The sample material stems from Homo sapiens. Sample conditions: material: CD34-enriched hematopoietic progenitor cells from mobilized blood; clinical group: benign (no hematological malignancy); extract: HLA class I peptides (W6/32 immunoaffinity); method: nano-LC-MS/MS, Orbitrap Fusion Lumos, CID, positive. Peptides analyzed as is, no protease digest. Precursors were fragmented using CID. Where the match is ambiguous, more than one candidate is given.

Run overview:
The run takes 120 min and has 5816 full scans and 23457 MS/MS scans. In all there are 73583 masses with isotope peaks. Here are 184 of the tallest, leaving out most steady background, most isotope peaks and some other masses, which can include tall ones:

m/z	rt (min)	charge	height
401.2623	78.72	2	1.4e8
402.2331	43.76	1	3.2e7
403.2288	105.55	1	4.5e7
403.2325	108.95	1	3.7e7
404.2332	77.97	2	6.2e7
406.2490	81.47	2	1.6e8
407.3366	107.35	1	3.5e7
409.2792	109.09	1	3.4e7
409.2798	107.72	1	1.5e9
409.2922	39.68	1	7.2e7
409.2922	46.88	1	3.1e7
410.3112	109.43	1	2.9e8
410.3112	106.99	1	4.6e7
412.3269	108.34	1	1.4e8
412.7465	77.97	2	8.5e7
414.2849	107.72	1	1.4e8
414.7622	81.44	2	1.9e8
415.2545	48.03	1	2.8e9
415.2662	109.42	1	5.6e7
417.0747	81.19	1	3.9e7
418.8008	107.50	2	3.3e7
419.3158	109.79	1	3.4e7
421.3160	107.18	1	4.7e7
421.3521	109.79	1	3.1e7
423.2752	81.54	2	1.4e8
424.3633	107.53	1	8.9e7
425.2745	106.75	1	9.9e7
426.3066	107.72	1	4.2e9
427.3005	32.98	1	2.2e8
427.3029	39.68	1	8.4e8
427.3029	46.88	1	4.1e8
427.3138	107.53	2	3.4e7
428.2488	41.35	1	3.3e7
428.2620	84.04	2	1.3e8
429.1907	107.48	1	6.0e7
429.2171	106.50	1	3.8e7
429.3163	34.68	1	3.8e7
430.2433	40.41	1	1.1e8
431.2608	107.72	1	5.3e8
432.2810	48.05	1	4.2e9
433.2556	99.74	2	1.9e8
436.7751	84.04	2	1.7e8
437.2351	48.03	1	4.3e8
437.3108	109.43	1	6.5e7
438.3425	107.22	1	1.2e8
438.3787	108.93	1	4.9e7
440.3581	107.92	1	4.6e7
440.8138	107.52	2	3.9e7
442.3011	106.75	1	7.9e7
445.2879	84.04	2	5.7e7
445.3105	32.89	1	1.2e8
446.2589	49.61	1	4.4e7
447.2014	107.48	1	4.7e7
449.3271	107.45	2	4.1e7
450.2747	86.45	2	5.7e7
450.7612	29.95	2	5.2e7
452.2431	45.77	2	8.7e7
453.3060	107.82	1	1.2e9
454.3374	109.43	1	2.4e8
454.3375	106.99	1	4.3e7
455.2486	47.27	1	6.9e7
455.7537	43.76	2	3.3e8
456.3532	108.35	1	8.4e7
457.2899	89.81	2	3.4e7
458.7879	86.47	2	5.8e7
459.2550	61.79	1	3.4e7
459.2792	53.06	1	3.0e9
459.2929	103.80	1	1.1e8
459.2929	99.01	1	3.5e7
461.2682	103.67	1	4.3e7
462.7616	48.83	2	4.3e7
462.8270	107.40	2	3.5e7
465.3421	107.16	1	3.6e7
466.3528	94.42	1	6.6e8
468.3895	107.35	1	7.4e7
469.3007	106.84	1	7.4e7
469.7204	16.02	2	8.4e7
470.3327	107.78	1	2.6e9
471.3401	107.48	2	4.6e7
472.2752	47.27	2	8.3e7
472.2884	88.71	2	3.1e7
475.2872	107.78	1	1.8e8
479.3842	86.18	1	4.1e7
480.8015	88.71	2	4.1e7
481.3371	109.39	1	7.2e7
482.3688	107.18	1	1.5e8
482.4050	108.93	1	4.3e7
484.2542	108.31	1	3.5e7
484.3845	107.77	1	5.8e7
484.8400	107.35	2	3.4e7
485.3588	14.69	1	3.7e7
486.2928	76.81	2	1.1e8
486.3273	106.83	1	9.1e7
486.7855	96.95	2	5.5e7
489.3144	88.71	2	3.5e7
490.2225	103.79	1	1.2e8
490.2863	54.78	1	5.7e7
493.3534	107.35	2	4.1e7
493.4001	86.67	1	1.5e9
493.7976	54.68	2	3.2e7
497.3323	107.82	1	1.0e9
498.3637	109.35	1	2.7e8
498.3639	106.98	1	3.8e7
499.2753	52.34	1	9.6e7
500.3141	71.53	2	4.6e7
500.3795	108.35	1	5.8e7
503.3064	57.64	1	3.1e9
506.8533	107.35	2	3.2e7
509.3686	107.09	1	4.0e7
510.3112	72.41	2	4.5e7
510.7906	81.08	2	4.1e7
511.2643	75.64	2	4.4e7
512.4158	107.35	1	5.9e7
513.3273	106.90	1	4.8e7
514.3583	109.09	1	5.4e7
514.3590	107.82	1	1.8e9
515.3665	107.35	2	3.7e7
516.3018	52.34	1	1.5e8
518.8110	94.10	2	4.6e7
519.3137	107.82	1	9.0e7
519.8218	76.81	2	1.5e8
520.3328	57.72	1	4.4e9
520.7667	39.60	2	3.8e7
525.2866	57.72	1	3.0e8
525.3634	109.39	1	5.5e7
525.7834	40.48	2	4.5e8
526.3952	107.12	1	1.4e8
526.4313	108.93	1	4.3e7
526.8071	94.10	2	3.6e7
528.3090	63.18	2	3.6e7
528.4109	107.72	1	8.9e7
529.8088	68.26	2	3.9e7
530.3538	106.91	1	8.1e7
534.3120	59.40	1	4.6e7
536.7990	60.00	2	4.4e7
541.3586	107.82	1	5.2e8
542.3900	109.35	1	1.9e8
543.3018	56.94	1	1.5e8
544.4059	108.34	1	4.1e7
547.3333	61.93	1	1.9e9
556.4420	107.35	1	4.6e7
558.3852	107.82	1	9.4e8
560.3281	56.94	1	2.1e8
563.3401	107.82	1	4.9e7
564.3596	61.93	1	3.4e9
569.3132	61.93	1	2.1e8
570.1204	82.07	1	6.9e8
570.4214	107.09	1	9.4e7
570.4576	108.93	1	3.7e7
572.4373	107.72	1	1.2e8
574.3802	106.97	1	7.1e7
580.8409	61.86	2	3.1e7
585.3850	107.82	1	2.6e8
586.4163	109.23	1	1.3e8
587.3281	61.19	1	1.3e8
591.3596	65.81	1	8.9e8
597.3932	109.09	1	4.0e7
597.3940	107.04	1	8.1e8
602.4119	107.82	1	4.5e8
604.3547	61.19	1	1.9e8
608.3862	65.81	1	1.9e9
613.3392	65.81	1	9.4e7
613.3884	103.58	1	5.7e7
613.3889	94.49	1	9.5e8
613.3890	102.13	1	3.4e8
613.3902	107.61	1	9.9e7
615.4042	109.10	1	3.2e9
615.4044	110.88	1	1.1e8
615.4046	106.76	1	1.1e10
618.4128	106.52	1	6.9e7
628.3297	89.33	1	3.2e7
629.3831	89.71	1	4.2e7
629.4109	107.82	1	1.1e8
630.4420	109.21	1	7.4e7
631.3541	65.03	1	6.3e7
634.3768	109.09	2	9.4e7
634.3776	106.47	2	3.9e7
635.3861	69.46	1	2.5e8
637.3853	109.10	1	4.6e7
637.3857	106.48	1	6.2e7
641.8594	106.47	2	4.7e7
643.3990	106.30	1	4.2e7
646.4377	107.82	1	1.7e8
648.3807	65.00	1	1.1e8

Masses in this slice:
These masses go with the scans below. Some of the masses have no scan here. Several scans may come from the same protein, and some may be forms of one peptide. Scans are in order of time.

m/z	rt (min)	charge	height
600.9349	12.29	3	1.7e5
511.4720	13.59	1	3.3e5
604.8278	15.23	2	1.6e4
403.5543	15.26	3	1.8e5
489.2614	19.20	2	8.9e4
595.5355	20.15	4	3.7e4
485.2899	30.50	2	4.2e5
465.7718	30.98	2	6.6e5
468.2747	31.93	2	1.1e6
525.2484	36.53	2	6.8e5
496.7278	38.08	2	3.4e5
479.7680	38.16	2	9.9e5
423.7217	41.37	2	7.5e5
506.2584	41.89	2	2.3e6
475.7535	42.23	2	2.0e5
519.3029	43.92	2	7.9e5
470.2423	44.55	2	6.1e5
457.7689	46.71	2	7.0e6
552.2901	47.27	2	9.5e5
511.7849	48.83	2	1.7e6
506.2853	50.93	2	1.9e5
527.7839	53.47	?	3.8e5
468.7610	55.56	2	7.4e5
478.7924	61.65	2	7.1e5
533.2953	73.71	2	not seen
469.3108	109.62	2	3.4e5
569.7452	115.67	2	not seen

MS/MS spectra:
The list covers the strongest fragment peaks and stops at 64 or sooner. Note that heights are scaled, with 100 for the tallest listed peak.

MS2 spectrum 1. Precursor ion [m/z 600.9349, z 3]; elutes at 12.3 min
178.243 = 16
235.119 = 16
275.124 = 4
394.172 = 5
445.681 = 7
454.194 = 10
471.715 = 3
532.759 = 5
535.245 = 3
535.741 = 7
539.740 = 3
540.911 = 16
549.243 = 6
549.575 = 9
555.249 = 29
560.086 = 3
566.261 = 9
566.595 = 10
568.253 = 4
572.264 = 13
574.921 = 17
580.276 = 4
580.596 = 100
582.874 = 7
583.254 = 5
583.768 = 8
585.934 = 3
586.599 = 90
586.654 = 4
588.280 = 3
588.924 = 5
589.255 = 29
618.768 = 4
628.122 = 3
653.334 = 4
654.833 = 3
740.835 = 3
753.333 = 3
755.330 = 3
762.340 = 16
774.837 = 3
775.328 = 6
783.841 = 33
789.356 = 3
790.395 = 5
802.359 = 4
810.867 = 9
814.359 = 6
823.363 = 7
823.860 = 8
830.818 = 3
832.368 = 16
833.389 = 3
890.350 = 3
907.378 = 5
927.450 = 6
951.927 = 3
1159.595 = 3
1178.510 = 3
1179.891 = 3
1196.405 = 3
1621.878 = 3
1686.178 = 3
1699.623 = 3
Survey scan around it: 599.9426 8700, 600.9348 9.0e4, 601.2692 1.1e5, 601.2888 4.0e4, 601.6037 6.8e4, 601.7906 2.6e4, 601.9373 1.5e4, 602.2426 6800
Interpretation: unidentified
Several fragments fit a peptide of similar m/z: HHHHHQQQL (2+, m/z 601.29): b2 (275.124) | b4 (549.243) | y5 (653.334) | y6 (790.395) | b6 (814.359) | y7 (927.450)

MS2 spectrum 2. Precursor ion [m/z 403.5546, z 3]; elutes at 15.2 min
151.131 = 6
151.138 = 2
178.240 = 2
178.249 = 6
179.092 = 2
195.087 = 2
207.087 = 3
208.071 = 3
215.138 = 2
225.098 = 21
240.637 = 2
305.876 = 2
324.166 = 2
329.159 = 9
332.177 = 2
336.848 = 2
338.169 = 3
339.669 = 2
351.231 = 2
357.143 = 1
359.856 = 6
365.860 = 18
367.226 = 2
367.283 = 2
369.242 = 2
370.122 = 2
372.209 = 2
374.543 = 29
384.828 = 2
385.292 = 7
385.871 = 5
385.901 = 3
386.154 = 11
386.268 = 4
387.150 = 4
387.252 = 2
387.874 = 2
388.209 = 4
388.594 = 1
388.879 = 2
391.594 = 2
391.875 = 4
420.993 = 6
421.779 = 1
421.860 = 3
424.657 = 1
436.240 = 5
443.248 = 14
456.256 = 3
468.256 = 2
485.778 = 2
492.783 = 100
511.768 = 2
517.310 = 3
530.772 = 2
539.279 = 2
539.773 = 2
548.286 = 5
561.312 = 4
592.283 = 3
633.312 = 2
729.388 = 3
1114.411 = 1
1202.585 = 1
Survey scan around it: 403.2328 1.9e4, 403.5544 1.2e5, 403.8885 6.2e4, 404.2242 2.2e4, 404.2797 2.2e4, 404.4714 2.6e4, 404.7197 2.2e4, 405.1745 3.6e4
Interpretation: SHVRPDRQTL
Est. probability: 99%
Source protein: ATP-dependent RNA helicase DDX42 (DDX42, Q86XP3)
What each peak is: y4 (517.310) | y6 (729.388) | y7++ (443.248) | y8++ (492.783) | y9++ (561.312) | y9+++ (374.543) | b2 (225.098) | b3 (324.166) | b4++ (240.637) | b9++ (539.279) | y2-H2O (215.138) | b2-H2O (207.087) | b9-NH3++ (530.772) | int VRPD (468.256)

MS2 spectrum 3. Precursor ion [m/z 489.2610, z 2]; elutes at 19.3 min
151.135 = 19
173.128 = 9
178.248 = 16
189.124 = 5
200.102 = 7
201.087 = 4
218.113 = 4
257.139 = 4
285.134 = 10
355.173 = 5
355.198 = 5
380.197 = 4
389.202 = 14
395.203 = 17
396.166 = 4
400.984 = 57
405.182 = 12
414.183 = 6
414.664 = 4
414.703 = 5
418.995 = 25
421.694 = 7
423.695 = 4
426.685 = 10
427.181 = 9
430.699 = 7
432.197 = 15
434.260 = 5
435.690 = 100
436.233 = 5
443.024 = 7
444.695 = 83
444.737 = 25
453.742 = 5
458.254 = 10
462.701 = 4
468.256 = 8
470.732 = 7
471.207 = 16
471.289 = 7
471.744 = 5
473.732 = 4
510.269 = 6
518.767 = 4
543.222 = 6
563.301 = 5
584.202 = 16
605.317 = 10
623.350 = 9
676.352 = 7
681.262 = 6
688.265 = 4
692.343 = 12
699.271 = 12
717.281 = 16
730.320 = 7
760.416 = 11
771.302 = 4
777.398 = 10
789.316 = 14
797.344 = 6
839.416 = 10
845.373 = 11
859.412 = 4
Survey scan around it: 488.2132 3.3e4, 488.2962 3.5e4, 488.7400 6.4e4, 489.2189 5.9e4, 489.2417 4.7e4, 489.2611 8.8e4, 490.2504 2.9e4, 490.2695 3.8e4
Interpretation: SLTAHLHQA
Est. probability: 99%
Source protein: Probable cytosolic iron-sulfur protein assembly protein CIAO1 (CIAO1, O76071)
What each peak is: y2 (218.113) | y3 (355.173) | y4 (468.256) | y5 (605.317) | y6 (676.352) | y7 (777.398) | y7++ (389.202) | b5 (510.269) | b6 (623.350) | b7 (760.416) | b8++ (444.737) | y2-H2O (200.102) | y2-NH3 (201.087) | y7-H2O++ (380.197) | b4-H2O (355.198) | a2 (173.128)

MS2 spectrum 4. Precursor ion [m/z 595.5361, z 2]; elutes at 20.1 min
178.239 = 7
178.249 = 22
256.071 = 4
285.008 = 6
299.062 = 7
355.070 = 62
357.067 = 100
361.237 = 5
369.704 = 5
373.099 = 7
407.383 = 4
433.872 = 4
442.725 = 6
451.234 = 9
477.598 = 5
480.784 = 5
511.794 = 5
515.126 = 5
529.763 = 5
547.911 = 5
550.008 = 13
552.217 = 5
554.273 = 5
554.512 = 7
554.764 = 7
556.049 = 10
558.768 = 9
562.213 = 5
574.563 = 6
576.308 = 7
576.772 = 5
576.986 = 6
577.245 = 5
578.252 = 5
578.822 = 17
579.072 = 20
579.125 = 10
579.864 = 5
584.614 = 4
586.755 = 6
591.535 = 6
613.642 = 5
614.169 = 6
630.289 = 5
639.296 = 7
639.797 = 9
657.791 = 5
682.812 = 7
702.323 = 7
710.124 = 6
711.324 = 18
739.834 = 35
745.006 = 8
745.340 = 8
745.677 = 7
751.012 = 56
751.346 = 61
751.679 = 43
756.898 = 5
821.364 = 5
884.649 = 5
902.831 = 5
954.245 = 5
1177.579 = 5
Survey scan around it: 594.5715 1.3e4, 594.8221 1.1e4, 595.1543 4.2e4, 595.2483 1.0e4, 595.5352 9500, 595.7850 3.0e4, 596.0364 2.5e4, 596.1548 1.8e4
Interpretation: no peptide assigned

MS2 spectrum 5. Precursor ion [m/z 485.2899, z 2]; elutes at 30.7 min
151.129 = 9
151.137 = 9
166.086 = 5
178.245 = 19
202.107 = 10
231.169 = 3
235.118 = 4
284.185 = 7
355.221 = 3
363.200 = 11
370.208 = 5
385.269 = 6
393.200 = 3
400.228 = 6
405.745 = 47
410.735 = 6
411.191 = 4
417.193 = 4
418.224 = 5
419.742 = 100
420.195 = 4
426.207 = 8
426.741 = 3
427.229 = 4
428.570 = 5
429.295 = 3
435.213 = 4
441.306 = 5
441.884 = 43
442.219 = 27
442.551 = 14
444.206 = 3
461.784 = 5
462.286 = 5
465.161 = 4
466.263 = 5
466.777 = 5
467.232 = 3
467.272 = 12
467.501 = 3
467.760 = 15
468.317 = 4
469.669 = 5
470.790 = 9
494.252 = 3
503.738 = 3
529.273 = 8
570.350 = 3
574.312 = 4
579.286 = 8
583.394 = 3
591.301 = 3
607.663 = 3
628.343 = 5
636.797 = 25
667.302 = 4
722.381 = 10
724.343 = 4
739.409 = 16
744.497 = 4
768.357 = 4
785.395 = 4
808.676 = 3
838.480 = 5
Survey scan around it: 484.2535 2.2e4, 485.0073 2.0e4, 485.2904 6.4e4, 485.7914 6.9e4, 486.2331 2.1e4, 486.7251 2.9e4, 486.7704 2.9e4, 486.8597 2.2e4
Interpretation: KRDEPLVL
Est. probability: 98%
Source protein: E3 ubiquitin-protein ligase RNF169 (RNF169, Q8NCN4)
What each peak is: y2 (231.169) | y4 (441.306) | y5 (570.350) | b3 (400.228) | b4 (529.273) | b6 (739.409) | b6++ (370.208) | b7 (838.480) | b7++ (419.742) | b6-NH3 (722.381) | b7-H2O++ (410.735)

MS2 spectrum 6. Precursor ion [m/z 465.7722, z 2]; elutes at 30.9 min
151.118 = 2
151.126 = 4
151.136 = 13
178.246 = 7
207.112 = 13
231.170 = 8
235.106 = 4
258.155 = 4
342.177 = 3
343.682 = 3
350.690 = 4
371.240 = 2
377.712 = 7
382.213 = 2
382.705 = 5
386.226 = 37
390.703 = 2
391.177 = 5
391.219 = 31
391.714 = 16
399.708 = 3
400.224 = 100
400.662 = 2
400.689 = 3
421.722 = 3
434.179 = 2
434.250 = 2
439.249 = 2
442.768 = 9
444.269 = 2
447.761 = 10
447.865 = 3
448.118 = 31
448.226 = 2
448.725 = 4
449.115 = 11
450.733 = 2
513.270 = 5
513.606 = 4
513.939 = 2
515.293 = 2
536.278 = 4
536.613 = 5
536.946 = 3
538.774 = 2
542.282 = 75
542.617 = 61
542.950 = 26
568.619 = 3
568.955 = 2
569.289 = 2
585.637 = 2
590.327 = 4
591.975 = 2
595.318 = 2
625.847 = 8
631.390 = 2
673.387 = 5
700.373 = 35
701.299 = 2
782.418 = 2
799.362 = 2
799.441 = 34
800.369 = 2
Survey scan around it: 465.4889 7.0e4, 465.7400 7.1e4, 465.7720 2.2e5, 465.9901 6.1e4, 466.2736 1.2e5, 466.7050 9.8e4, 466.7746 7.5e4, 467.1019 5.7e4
Interpretation: TRLSGGQVL
Est. probability: 99%
Source protein: E3 ubiquitin-protein ligase RNF169 (RNF169, Q8NCN4)
What each peak is: y2 (231.170) | y7 (673.387) | b2 (258.155) | b3 (371.240) | b5 (515.293) | b7 (700.373) | b7++ (350.690) | b8 (799.441) | b8++ (400.224) | b7-NH3++ (342.177) | b8-NH3 (782.418) | b8-H2O++ (391.219) | b8-NH3++ (391.714)

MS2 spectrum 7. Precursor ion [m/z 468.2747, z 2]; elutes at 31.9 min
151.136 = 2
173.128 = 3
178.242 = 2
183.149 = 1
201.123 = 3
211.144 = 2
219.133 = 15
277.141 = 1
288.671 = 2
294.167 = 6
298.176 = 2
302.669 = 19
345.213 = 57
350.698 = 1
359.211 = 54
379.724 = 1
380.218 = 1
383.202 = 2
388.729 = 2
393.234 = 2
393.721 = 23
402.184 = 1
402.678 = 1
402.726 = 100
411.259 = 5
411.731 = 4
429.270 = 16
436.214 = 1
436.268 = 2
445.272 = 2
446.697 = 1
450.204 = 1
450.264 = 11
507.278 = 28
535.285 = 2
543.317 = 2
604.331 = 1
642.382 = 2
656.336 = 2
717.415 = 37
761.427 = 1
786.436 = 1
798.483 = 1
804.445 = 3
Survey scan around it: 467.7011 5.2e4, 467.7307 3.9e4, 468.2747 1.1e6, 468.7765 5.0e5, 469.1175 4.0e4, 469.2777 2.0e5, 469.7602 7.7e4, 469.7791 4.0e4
Interpretation: HRVNPLSL
Est. probability: 99%
Source protein: 26S proteasome non-ATPase regulatory subunit 13 (PSMD13, Q9UNM6)
What each peak is: y2 (219.133) | y4 (429.270) | y5 (543.317) | y6 (642.382) | y7 (798.483) | b2 (294.167) | b3 (393.234) | b4 (507.278) | b5 (604.331) | b5++ (302.669) | b6 (717.415) | b6++ (359.211) | b7 (804.445) | b7++ (402.726) | y2-H2O (201.123) | y4-H2O (411.259) | b2-NH3 (277.141) | b6-NH3++ (350.698) | b7-H2O (786.436) | b7-H2O++ (393.721) | int PL-CO (183.149) | int PL (211.144) | int PLS (298.176)

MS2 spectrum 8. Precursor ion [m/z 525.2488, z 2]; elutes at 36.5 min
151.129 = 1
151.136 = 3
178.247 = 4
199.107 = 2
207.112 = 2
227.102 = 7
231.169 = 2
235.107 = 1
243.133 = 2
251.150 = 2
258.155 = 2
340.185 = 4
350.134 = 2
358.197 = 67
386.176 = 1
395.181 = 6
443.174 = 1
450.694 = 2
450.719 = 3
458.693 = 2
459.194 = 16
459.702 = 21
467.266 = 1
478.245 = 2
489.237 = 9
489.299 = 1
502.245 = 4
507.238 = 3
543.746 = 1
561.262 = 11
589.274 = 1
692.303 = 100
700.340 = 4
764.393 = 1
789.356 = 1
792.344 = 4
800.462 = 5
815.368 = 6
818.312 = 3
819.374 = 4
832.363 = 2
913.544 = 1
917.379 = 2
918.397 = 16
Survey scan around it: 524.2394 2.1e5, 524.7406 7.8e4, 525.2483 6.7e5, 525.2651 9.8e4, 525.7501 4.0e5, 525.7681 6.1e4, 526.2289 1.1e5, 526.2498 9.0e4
Interpretation: TRSSEMPEL
Est. probability: 99%
Source protein: Myeloperoxidase (MPO, P05164)
What each peak is: y3 (358.197) | y4 (489.237) | y7 (792.344) | b2 (258.155) | b5 (561.262) | b6 (692.303) | b7 (789.356) | b7++ (395.181) | b8 (918.397) | b8++ (459.702) | y2-H2O (243.133) | y3-H2O (340.185) | b7-H2O++ (386.176) | b8-H2O++ (450.694) | int PE-CO (199.107) | int PE (227.102)

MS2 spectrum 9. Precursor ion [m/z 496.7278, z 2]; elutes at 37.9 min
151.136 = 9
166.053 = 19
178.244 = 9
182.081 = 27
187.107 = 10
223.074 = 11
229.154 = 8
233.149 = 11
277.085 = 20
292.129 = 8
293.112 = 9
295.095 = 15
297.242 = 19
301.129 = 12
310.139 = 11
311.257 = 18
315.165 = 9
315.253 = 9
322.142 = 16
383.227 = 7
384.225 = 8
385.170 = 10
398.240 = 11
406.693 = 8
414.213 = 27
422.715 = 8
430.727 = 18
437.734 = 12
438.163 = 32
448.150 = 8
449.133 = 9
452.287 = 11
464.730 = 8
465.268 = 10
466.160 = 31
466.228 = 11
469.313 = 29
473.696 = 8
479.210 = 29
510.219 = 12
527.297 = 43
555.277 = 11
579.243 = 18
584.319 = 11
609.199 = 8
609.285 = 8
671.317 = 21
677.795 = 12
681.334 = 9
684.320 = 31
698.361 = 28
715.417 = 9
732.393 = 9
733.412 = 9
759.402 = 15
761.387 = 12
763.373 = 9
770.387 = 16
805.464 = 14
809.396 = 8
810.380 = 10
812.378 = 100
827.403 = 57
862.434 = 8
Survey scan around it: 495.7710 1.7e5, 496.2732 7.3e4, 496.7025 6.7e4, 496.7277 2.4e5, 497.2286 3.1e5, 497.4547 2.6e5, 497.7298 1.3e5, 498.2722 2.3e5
Interpretation: YHILGNEM[Oxidation]
Est. probability: 99%
Source protein: Kelch-like protein 24 (KLHL24, Q6TFL4)
What each peak is: y1 (166.053) | y2 (295.095) | y4 (466.160) | y5 (579.243) | b2 (301.129) | b3 (414.213) | b4 (527.297) | b5 (584.319) | b6 (698.361) | b7 (827.403) | y2-H2O (277.085) | y4-H2O (448.150) | y4-NH3 (449.133) | b6-NH3 (681.334) | b7-H2O (809.396) | b7-NH3 (810.380) | precursor-CH4SO++ (464.730) | int ILGN (398.240)

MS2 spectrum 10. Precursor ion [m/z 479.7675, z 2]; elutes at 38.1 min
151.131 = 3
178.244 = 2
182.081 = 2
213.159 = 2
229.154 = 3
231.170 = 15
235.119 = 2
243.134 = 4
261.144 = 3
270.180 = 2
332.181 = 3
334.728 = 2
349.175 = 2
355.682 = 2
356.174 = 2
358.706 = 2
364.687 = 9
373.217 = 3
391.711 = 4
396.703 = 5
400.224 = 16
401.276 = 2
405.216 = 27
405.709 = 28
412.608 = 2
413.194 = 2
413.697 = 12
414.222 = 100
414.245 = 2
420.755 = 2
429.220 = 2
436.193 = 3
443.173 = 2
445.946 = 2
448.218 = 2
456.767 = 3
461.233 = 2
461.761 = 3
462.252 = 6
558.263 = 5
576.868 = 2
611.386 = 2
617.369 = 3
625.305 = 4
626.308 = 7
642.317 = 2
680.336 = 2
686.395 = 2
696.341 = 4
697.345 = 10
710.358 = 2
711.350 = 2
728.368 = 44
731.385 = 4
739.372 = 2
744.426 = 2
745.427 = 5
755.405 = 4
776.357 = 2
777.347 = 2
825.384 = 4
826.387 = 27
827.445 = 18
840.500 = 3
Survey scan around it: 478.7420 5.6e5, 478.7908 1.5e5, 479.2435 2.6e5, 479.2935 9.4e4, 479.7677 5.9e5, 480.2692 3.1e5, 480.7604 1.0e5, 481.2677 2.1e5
Interpretation: SRDAQGLVL
Est. probability: 80%
Source protein: Major vault protein (MVP, Q14764), if the peptide is right
What each peak is: y2 (231.170) | y4 (401.276) | b5 (558.263) | b7 (728.368) | b7++ (364.687) | b8++ (414.222) | y2-H2O (213.159) | b7-H2O (710.358) | b7-H2O++ (355.682) | b7-NH3++ (356.174) | b8-H2O++ (405.216) | b8-NH3++ (405.709) | int GLV (270.180)

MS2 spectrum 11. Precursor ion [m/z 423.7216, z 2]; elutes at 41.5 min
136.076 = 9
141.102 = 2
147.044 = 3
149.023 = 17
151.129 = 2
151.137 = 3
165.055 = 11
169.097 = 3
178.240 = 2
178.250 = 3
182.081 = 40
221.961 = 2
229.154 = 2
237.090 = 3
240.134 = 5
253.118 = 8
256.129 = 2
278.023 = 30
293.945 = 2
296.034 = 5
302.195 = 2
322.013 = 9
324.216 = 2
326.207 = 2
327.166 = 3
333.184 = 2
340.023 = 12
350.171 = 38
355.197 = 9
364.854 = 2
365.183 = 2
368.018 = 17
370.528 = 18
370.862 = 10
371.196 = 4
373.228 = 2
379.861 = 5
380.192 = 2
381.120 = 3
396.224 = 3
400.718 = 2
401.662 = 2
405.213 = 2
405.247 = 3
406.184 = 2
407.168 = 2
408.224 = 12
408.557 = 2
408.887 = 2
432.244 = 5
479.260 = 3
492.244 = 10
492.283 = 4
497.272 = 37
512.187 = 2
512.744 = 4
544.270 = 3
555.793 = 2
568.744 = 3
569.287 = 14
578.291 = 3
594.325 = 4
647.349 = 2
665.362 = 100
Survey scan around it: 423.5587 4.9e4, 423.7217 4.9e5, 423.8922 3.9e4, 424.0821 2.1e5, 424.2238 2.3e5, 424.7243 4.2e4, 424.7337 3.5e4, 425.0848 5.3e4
Interpretation: SPAVAAPAY
Est. probability: 99%
Source protein: Heat shock protein beta-1 (HSPB1, P04792)
What each peak is: y1 (182.081) | y2 (253.118) | y3 (350.171) | y5 (492.244) | b3 (256.129) | b4 (355.197) | b6 (497.272) | b7 (594.325) | b8 (665.362) | b5-H2O (408.224) | b6-H2O (479.260) | b8-H2O (647.349) | int PA-CO (141.102) | int PA (169.097) | int AAP (240.134) | imm Y (136.076)

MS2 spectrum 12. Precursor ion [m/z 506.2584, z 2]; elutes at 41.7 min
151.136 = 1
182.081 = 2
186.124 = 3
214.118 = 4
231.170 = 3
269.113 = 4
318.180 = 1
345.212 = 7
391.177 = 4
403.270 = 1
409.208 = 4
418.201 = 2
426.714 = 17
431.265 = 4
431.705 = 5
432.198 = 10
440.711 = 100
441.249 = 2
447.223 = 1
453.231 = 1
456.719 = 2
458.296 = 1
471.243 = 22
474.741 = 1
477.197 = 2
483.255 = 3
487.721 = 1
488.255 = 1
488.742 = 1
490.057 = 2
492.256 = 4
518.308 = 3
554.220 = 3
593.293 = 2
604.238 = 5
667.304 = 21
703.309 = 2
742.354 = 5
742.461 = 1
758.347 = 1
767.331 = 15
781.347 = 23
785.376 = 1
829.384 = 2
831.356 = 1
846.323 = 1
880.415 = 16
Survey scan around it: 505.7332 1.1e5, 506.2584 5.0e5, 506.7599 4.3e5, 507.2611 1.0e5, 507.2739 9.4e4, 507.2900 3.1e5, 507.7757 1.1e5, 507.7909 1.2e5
Interpretation: THDEAINVL
Est. probability: 99%
Source protein: Multiple PDZ domain protein (MPDZ, O75970)
What each peak is: y2 (231.170) | y3 (345.212) | y4 (458.296) | b5 (554.220) | b6 (667.304) | b7 (781.347) | b7++ (391.177) | b8 (880.415) | b8++ (440.711) | y8-NH3++ (447.223) | b8-H2O++ (431.705) | b8-NH3++ (432.198) | int NV-CO (186.124) | int NV (214.118)

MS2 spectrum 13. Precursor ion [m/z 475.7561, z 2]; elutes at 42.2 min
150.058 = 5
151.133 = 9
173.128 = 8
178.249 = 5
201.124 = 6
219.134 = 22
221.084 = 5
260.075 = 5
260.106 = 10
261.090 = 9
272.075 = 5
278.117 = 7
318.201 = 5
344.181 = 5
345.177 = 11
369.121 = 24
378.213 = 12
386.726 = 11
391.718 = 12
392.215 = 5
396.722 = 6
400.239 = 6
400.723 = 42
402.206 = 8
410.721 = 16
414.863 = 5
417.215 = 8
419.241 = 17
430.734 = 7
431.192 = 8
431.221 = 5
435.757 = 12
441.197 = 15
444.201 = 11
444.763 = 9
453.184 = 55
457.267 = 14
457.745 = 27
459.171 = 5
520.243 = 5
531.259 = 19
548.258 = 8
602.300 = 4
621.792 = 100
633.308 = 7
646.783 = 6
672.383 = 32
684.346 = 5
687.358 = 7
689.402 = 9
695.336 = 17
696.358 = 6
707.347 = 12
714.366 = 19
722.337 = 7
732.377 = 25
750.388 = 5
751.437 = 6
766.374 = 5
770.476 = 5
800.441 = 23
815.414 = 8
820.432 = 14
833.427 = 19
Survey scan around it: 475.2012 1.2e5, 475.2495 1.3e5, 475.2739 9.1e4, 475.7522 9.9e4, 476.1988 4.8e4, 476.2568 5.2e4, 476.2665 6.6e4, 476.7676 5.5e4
Interpretation: TVTETTVTV
Est. probability: 98%
Source protein: E3 ubiquitin-protein ligase PPP1R11 (PPP1R11, O60927)
What each peak is: y2 (219.134) | y3 (318.201) | y7 (750.388) | b2 (201.124) | b6 (633.308) | b7 (732.377) | b8 (833.427) | b7-H2O (714.366) | b8-H2O (815.414) | a2 (173.128)

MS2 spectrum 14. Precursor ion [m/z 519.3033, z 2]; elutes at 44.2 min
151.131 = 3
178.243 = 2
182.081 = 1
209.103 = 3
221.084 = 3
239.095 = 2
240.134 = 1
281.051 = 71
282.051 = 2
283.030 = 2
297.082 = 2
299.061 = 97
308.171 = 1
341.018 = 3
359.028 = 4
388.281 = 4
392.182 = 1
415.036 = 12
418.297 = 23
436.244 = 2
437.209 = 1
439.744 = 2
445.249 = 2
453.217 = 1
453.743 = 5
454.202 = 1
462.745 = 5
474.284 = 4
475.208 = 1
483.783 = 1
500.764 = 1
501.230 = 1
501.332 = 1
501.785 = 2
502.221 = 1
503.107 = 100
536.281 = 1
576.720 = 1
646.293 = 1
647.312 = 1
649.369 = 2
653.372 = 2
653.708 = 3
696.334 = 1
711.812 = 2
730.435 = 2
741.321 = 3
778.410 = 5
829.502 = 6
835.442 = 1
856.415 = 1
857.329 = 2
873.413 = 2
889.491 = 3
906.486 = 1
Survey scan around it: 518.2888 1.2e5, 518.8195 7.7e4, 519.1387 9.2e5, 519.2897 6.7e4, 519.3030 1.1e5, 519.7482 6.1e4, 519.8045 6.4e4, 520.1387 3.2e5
Interpretation: AHVDLIEKL
Est. probability: 90%
Source protein: DNA-directed RNA polymerases I, II, and III subunit RPABC5 (POLR2L, P62875)
What each peak is: y6 (730.435) | y7 (829.502) | y8++ (483.783) | b2 (209.103) | b3 (308.171) | b5 (536.281) | b6 (649.369) | b7 (778.410) | b8-NH3++ (445.249)

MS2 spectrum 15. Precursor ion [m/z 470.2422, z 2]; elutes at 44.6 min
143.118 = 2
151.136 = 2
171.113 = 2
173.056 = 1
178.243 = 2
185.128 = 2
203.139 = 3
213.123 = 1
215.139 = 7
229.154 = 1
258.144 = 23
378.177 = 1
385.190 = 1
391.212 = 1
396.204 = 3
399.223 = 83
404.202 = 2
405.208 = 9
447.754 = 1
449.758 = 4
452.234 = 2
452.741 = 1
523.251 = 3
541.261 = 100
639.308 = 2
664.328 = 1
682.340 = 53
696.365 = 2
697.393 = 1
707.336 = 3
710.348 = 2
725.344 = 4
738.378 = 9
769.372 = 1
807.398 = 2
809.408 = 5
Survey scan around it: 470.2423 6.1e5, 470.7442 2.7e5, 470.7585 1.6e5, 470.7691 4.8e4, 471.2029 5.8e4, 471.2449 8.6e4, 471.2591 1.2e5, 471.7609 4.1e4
Interpretation: GLSPGEPSPV
Est. probability: 90%
Source protein: Phostensin (PPP1R18, Q6NYC8)
What each peak is: y2 (215.139) | y4 (399.223) | y7 (682.340) | y8 (769.372) | b2 (171.113) | b3 (258.144) | b6 (541.261) | b8 (725.344) | y7-H2O (664.328) | b6-H2O (523.251) | b8-H2O (707.336) | a2 (143.118)

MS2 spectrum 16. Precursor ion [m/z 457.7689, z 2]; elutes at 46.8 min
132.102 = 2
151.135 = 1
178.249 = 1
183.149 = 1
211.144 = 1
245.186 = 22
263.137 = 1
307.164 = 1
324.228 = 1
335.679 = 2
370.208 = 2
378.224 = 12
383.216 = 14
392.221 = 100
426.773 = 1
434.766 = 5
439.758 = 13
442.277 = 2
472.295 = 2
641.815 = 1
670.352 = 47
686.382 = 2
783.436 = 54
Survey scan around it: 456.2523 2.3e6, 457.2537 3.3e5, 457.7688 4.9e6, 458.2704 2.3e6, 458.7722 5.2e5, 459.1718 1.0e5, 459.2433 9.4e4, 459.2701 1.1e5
Interpretation: unassigned

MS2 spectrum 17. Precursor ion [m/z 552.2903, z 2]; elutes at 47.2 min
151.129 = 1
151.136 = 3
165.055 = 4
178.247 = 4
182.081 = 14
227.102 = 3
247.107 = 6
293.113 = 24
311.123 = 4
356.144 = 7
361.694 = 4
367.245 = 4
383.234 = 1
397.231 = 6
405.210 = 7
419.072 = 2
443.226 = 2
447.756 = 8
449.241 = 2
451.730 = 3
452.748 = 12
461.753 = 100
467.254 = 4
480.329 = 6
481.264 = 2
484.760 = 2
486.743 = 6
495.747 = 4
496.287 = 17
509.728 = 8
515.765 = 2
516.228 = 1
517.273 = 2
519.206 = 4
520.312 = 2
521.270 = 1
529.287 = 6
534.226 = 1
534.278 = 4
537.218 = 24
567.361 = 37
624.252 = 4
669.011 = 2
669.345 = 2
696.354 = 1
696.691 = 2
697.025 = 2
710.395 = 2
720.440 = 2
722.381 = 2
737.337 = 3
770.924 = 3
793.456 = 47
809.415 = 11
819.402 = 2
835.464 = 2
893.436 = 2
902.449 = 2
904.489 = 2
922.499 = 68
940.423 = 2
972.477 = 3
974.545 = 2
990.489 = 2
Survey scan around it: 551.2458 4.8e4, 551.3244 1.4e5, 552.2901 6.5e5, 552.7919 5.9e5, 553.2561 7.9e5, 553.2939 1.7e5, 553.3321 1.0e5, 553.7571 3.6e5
Interpretation: LPRISPEEY
Est. probability: 99%
Source protein: Spatacsin (SPG11, Q96JI7)
What each peak is: y1 (182.081) | y2 (311.123) | y4 (537.218) | y5 (624.252) | y6 (737.337) | y7 (893.436) | y8 (990.489) | y8++ (495.747) | b3 (367.245) | b4 (480.329) | b5 (567.361) | b7 (793.456) | b7++ (397.231) | b8 (922.499) | b8++ (461.753) | y2-H2O (293.113) | y4-H2O (519.206) | y8-H2O (972.477) | y8-H2O++ (486.743) | b8-H2O (904.489) | b8-H2O++ (452.748) | int PE (227.102) | int PEE (356.144)

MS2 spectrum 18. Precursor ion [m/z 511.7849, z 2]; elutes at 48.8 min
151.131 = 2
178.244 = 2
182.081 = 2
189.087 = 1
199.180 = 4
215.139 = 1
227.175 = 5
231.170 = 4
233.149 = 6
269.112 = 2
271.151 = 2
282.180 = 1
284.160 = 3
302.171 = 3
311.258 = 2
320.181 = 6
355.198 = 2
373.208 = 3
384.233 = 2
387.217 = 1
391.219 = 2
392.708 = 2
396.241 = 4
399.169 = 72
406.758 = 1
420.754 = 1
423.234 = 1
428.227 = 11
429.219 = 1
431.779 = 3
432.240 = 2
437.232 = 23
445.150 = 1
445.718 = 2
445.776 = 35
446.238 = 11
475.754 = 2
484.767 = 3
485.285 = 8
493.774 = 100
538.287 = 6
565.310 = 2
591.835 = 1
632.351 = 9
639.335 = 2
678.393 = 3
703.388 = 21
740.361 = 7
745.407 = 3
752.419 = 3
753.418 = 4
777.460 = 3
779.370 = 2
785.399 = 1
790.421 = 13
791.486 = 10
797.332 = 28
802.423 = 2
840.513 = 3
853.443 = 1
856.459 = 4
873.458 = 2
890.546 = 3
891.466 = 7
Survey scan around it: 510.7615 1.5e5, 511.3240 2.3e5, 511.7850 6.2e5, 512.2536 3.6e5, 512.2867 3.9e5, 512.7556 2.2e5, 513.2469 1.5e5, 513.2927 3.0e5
Interpretation: NRLTFASTL
Est. probability: 99%
Source protein: DNA-directed RNA polymerase II subunit RPB2 (POLR2B, P30876)
What each peak is: y2 (233.149) | y3 (320.181) | y4 (391.219) | y5 (538.287) | y6 (639.335) | y7 (752.419) | b2 (271.151) | b3 (384.233) | b4 (485.285) | b5 (632.351) | b6 (703.388) | b7 (790.421) | b8 (891.466) | b8++ (446.238) | y2-H2O (215.139) | y3-H2O (302.171) | y4-H2O (373.208) | b8-H2O (873.458) | b8-H2O++ (437.232)

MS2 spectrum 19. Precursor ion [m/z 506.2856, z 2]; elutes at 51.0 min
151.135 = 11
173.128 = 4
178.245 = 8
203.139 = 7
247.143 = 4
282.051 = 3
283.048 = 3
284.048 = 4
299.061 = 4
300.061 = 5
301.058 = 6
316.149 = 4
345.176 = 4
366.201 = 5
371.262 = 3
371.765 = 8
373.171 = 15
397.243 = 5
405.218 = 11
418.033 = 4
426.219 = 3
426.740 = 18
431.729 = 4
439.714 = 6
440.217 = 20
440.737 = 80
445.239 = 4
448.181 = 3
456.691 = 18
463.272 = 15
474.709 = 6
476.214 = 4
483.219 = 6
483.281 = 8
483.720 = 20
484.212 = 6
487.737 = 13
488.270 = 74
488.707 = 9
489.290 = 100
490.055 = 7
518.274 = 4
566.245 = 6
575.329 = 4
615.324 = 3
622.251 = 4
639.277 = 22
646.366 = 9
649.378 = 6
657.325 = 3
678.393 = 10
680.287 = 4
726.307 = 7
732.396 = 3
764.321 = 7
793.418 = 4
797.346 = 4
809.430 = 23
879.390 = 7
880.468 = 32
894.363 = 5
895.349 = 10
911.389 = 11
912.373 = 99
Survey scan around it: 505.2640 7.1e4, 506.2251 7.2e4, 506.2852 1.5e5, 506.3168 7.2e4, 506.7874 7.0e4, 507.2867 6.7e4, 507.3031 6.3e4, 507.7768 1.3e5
Interpretation: ARAIYAYAL
Est. probability: 98%
Source protein: Pre-mRNA-processing factor 6 (PRPF6, O94906)
What each peak is: y2 (203.139) | y3 (366.201) | b5 (575.329) | b6 (646.366) | b7 (809.430) | b7++ (405.218) | b8 (880.468) | b8++ (440.737) | b8-H2O++ (431.729)

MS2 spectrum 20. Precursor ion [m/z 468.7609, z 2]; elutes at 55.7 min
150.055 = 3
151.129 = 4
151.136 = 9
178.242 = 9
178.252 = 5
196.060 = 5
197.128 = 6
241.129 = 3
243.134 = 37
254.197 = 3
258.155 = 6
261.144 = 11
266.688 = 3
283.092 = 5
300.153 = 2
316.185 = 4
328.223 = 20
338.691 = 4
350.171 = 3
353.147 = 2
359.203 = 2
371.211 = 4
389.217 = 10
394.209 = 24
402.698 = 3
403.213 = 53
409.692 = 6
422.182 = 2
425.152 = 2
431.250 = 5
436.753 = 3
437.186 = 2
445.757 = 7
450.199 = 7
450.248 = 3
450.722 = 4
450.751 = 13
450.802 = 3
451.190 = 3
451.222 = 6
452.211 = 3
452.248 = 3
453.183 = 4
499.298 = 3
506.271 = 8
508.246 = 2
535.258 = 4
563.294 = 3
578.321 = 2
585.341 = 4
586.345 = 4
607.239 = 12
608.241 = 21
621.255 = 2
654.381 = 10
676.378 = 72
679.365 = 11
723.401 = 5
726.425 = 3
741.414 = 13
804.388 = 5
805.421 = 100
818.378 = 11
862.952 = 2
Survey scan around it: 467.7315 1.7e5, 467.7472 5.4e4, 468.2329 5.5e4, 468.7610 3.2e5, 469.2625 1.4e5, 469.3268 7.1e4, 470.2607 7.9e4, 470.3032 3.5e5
Interpretation: TRTFGLEL
Est. probability: 99%
Source protein: Protein MON2 homolog (MON2, Q7Z3U7)
What each peak is: y2 (261.144) | y4 (431.250) | y5 (578.321) | y6 (679.365) | b2 (258.155) | b3 (359.203) | b4 (506.271) | b5 (563.294) | b6 (676.378) | b6++ (338.691) | b7 (805.421) | b7++ (403.213) | y2-H2O (243.134) | b2-NH3 (241.129) | b7-H2O++ (394.209) | int GLE (300.153)

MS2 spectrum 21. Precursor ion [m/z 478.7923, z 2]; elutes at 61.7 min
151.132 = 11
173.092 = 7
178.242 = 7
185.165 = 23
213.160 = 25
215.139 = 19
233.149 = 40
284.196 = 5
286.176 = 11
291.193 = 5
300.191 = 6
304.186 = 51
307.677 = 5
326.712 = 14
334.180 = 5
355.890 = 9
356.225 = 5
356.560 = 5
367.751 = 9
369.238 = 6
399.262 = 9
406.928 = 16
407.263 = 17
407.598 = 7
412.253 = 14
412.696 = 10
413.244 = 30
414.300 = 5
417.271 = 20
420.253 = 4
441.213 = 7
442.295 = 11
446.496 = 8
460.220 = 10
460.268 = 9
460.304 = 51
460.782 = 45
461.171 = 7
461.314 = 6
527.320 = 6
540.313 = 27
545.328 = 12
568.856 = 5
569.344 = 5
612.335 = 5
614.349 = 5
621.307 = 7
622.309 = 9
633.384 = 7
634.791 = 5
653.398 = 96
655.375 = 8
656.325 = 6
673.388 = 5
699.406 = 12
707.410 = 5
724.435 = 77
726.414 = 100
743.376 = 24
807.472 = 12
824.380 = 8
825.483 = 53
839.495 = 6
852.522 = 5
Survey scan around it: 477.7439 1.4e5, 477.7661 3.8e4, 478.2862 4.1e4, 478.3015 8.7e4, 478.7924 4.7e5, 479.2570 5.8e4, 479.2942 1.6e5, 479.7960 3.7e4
Interpretation: VLAQQIATL
Est. probability: 99%
Source protein: Syntaxin-binding protein 2 (STXBP2, Q15833)
What each peak is: y2 (233.149) | y3 (304.186) | y4 (417.271) | y5 (545.328) | y6 (673.388) | b2 (213.160) | b3 (284.196) | b4 (412.253) | b5 (540.313) | b6 (653.398) | b7 (724.435) | b8 (825.483) | y2-H2O (215.139) | y3-H2O (286.176) | y4-H2O (399.262) | y5-H2O (527.320) | y6-H2O (655.375) | y7-H2O (726.414) | y8-H2O (839.495) | b7-NH3 (707.410) | b8-H2O (807.472) | a2 (185.165) | int AT (173.092)

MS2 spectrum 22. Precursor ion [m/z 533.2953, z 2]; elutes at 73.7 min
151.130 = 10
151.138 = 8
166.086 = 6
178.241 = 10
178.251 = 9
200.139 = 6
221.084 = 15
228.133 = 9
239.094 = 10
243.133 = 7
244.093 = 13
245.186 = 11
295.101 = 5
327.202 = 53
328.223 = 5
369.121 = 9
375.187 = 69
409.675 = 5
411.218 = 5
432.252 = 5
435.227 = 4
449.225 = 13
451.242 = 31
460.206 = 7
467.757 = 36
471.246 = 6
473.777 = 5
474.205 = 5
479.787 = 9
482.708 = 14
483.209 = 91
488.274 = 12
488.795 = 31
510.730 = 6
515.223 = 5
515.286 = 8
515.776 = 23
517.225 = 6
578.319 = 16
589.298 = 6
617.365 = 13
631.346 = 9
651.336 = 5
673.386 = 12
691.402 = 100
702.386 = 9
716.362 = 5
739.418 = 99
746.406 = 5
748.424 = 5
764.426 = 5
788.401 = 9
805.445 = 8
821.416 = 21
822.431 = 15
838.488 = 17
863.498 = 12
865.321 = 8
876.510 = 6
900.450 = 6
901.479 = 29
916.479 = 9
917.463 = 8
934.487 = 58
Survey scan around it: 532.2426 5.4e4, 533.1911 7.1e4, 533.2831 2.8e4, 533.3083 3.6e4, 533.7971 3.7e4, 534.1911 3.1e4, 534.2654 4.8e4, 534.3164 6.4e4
Interpretation: ILTSYINEL
Est. probability: 99%
Source protein: Spatacsin (SPG11, Q96JI7)
What each peak is: y3 (375.187) | y4 (488.274) | y5 (651.336) | b3 (328.223) | b5 (578.319) | b6 (691.402) | b7 (805.445) | b8 (934.487) | y2-H2O (243.133) | y4-NH3 (471.246) | b6-H2O (673.386) | b8-H2O (916.479) | b8-NH3 (917.463)

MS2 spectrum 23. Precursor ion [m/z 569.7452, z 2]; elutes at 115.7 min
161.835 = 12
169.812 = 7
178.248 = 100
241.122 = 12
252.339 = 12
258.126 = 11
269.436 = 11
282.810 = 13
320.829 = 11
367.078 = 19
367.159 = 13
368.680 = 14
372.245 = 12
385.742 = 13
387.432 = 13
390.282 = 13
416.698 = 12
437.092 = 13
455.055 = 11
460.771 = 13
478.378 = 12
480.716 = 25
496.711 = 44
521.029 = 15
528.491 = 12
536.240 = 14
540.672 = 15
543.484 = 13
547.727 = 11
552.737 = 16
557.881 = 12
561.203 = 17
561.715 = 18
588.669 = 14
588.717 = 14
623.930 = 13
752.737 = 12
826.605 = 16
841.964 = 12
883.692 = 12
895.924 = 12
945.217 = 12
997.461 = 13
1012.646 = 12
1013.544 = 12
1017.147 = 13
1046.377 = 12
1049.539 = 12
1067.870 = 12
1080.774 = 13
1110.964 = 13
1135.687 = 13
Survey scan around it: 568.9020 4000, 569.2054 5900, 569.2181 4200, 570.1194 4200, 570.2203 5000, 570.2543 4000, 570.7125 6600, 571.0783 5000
Interpretation: unidentified

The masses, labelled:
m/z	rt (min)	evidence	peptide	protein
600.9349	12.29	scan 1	unknown	-
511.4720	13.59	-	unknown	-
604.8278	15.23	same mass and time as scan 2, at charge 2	SHVRPDRQTL	DDX42
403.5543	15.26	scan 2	SHVRPDRQTL	DDX42
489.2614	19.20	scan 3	SLTAHLHQA	CIAO1
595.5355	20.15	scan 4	unknown	-
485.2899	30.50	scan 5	KRDEPLVL	RNF169
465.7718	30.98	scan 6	TRLSGGQVL	RNF169
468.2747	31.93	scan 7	HRVNPLSL	PSMD13
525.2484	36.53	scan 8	TRSSEMPEL	MPO
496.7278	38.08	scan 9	YHILGNEM[Oxidation]	KLHL24
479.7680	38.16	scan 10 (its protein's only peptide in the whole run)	SRDAQGLVL (uncertain)	MVP, if the peptide is right (rests on one peptide)
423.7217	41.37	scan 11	SPAVAAPAY	HSPB1
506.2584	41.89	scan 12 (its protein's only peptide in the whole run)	THDEAINVL	MPDZ (rests on one peptide)
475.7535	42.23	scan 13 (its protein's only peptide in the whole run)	TVTETTVTV	PPP1R11 (rests on one peptide)
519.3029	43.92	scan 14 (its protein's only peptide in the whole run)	AHVDLIEKL	POLR2L (rests on one peptide)
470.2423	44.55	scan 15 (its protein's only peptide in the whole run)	GLSPGEPSPV	PPP1R18 (rests on one peptide)
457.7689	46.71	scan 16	unknown	-
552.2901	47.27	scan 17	LPRISPEEY	SPG11
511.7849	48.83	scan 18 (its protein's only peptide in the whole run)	NRLTFASTL	POLR2B (rests on one peptide)
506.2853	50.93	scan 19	ARAIYAYAL	PRPF6
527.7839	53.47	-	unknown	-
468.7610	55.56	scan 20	TRTFGLEL	MON2
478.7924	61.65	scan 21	VLAQQIATL	STXBP2
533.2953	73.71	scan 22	ILTSYINEL	SPG11
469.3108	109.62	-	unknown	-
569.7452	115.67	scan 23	unknown	-

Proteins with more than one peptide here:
- Scans 5 and 6: 2 peptides of E3 ubiquitin-protein ligase RNF169 (RNF169, Q8NCN4). These scans cover residues 228-235 and 482-490 of its 708 residues.
- Scans 17 and 22: 2 peptides of Spatacsin (SPG11, Q96JI7). These scans cover residues 642-650 and 867-875 of its 2443 residues.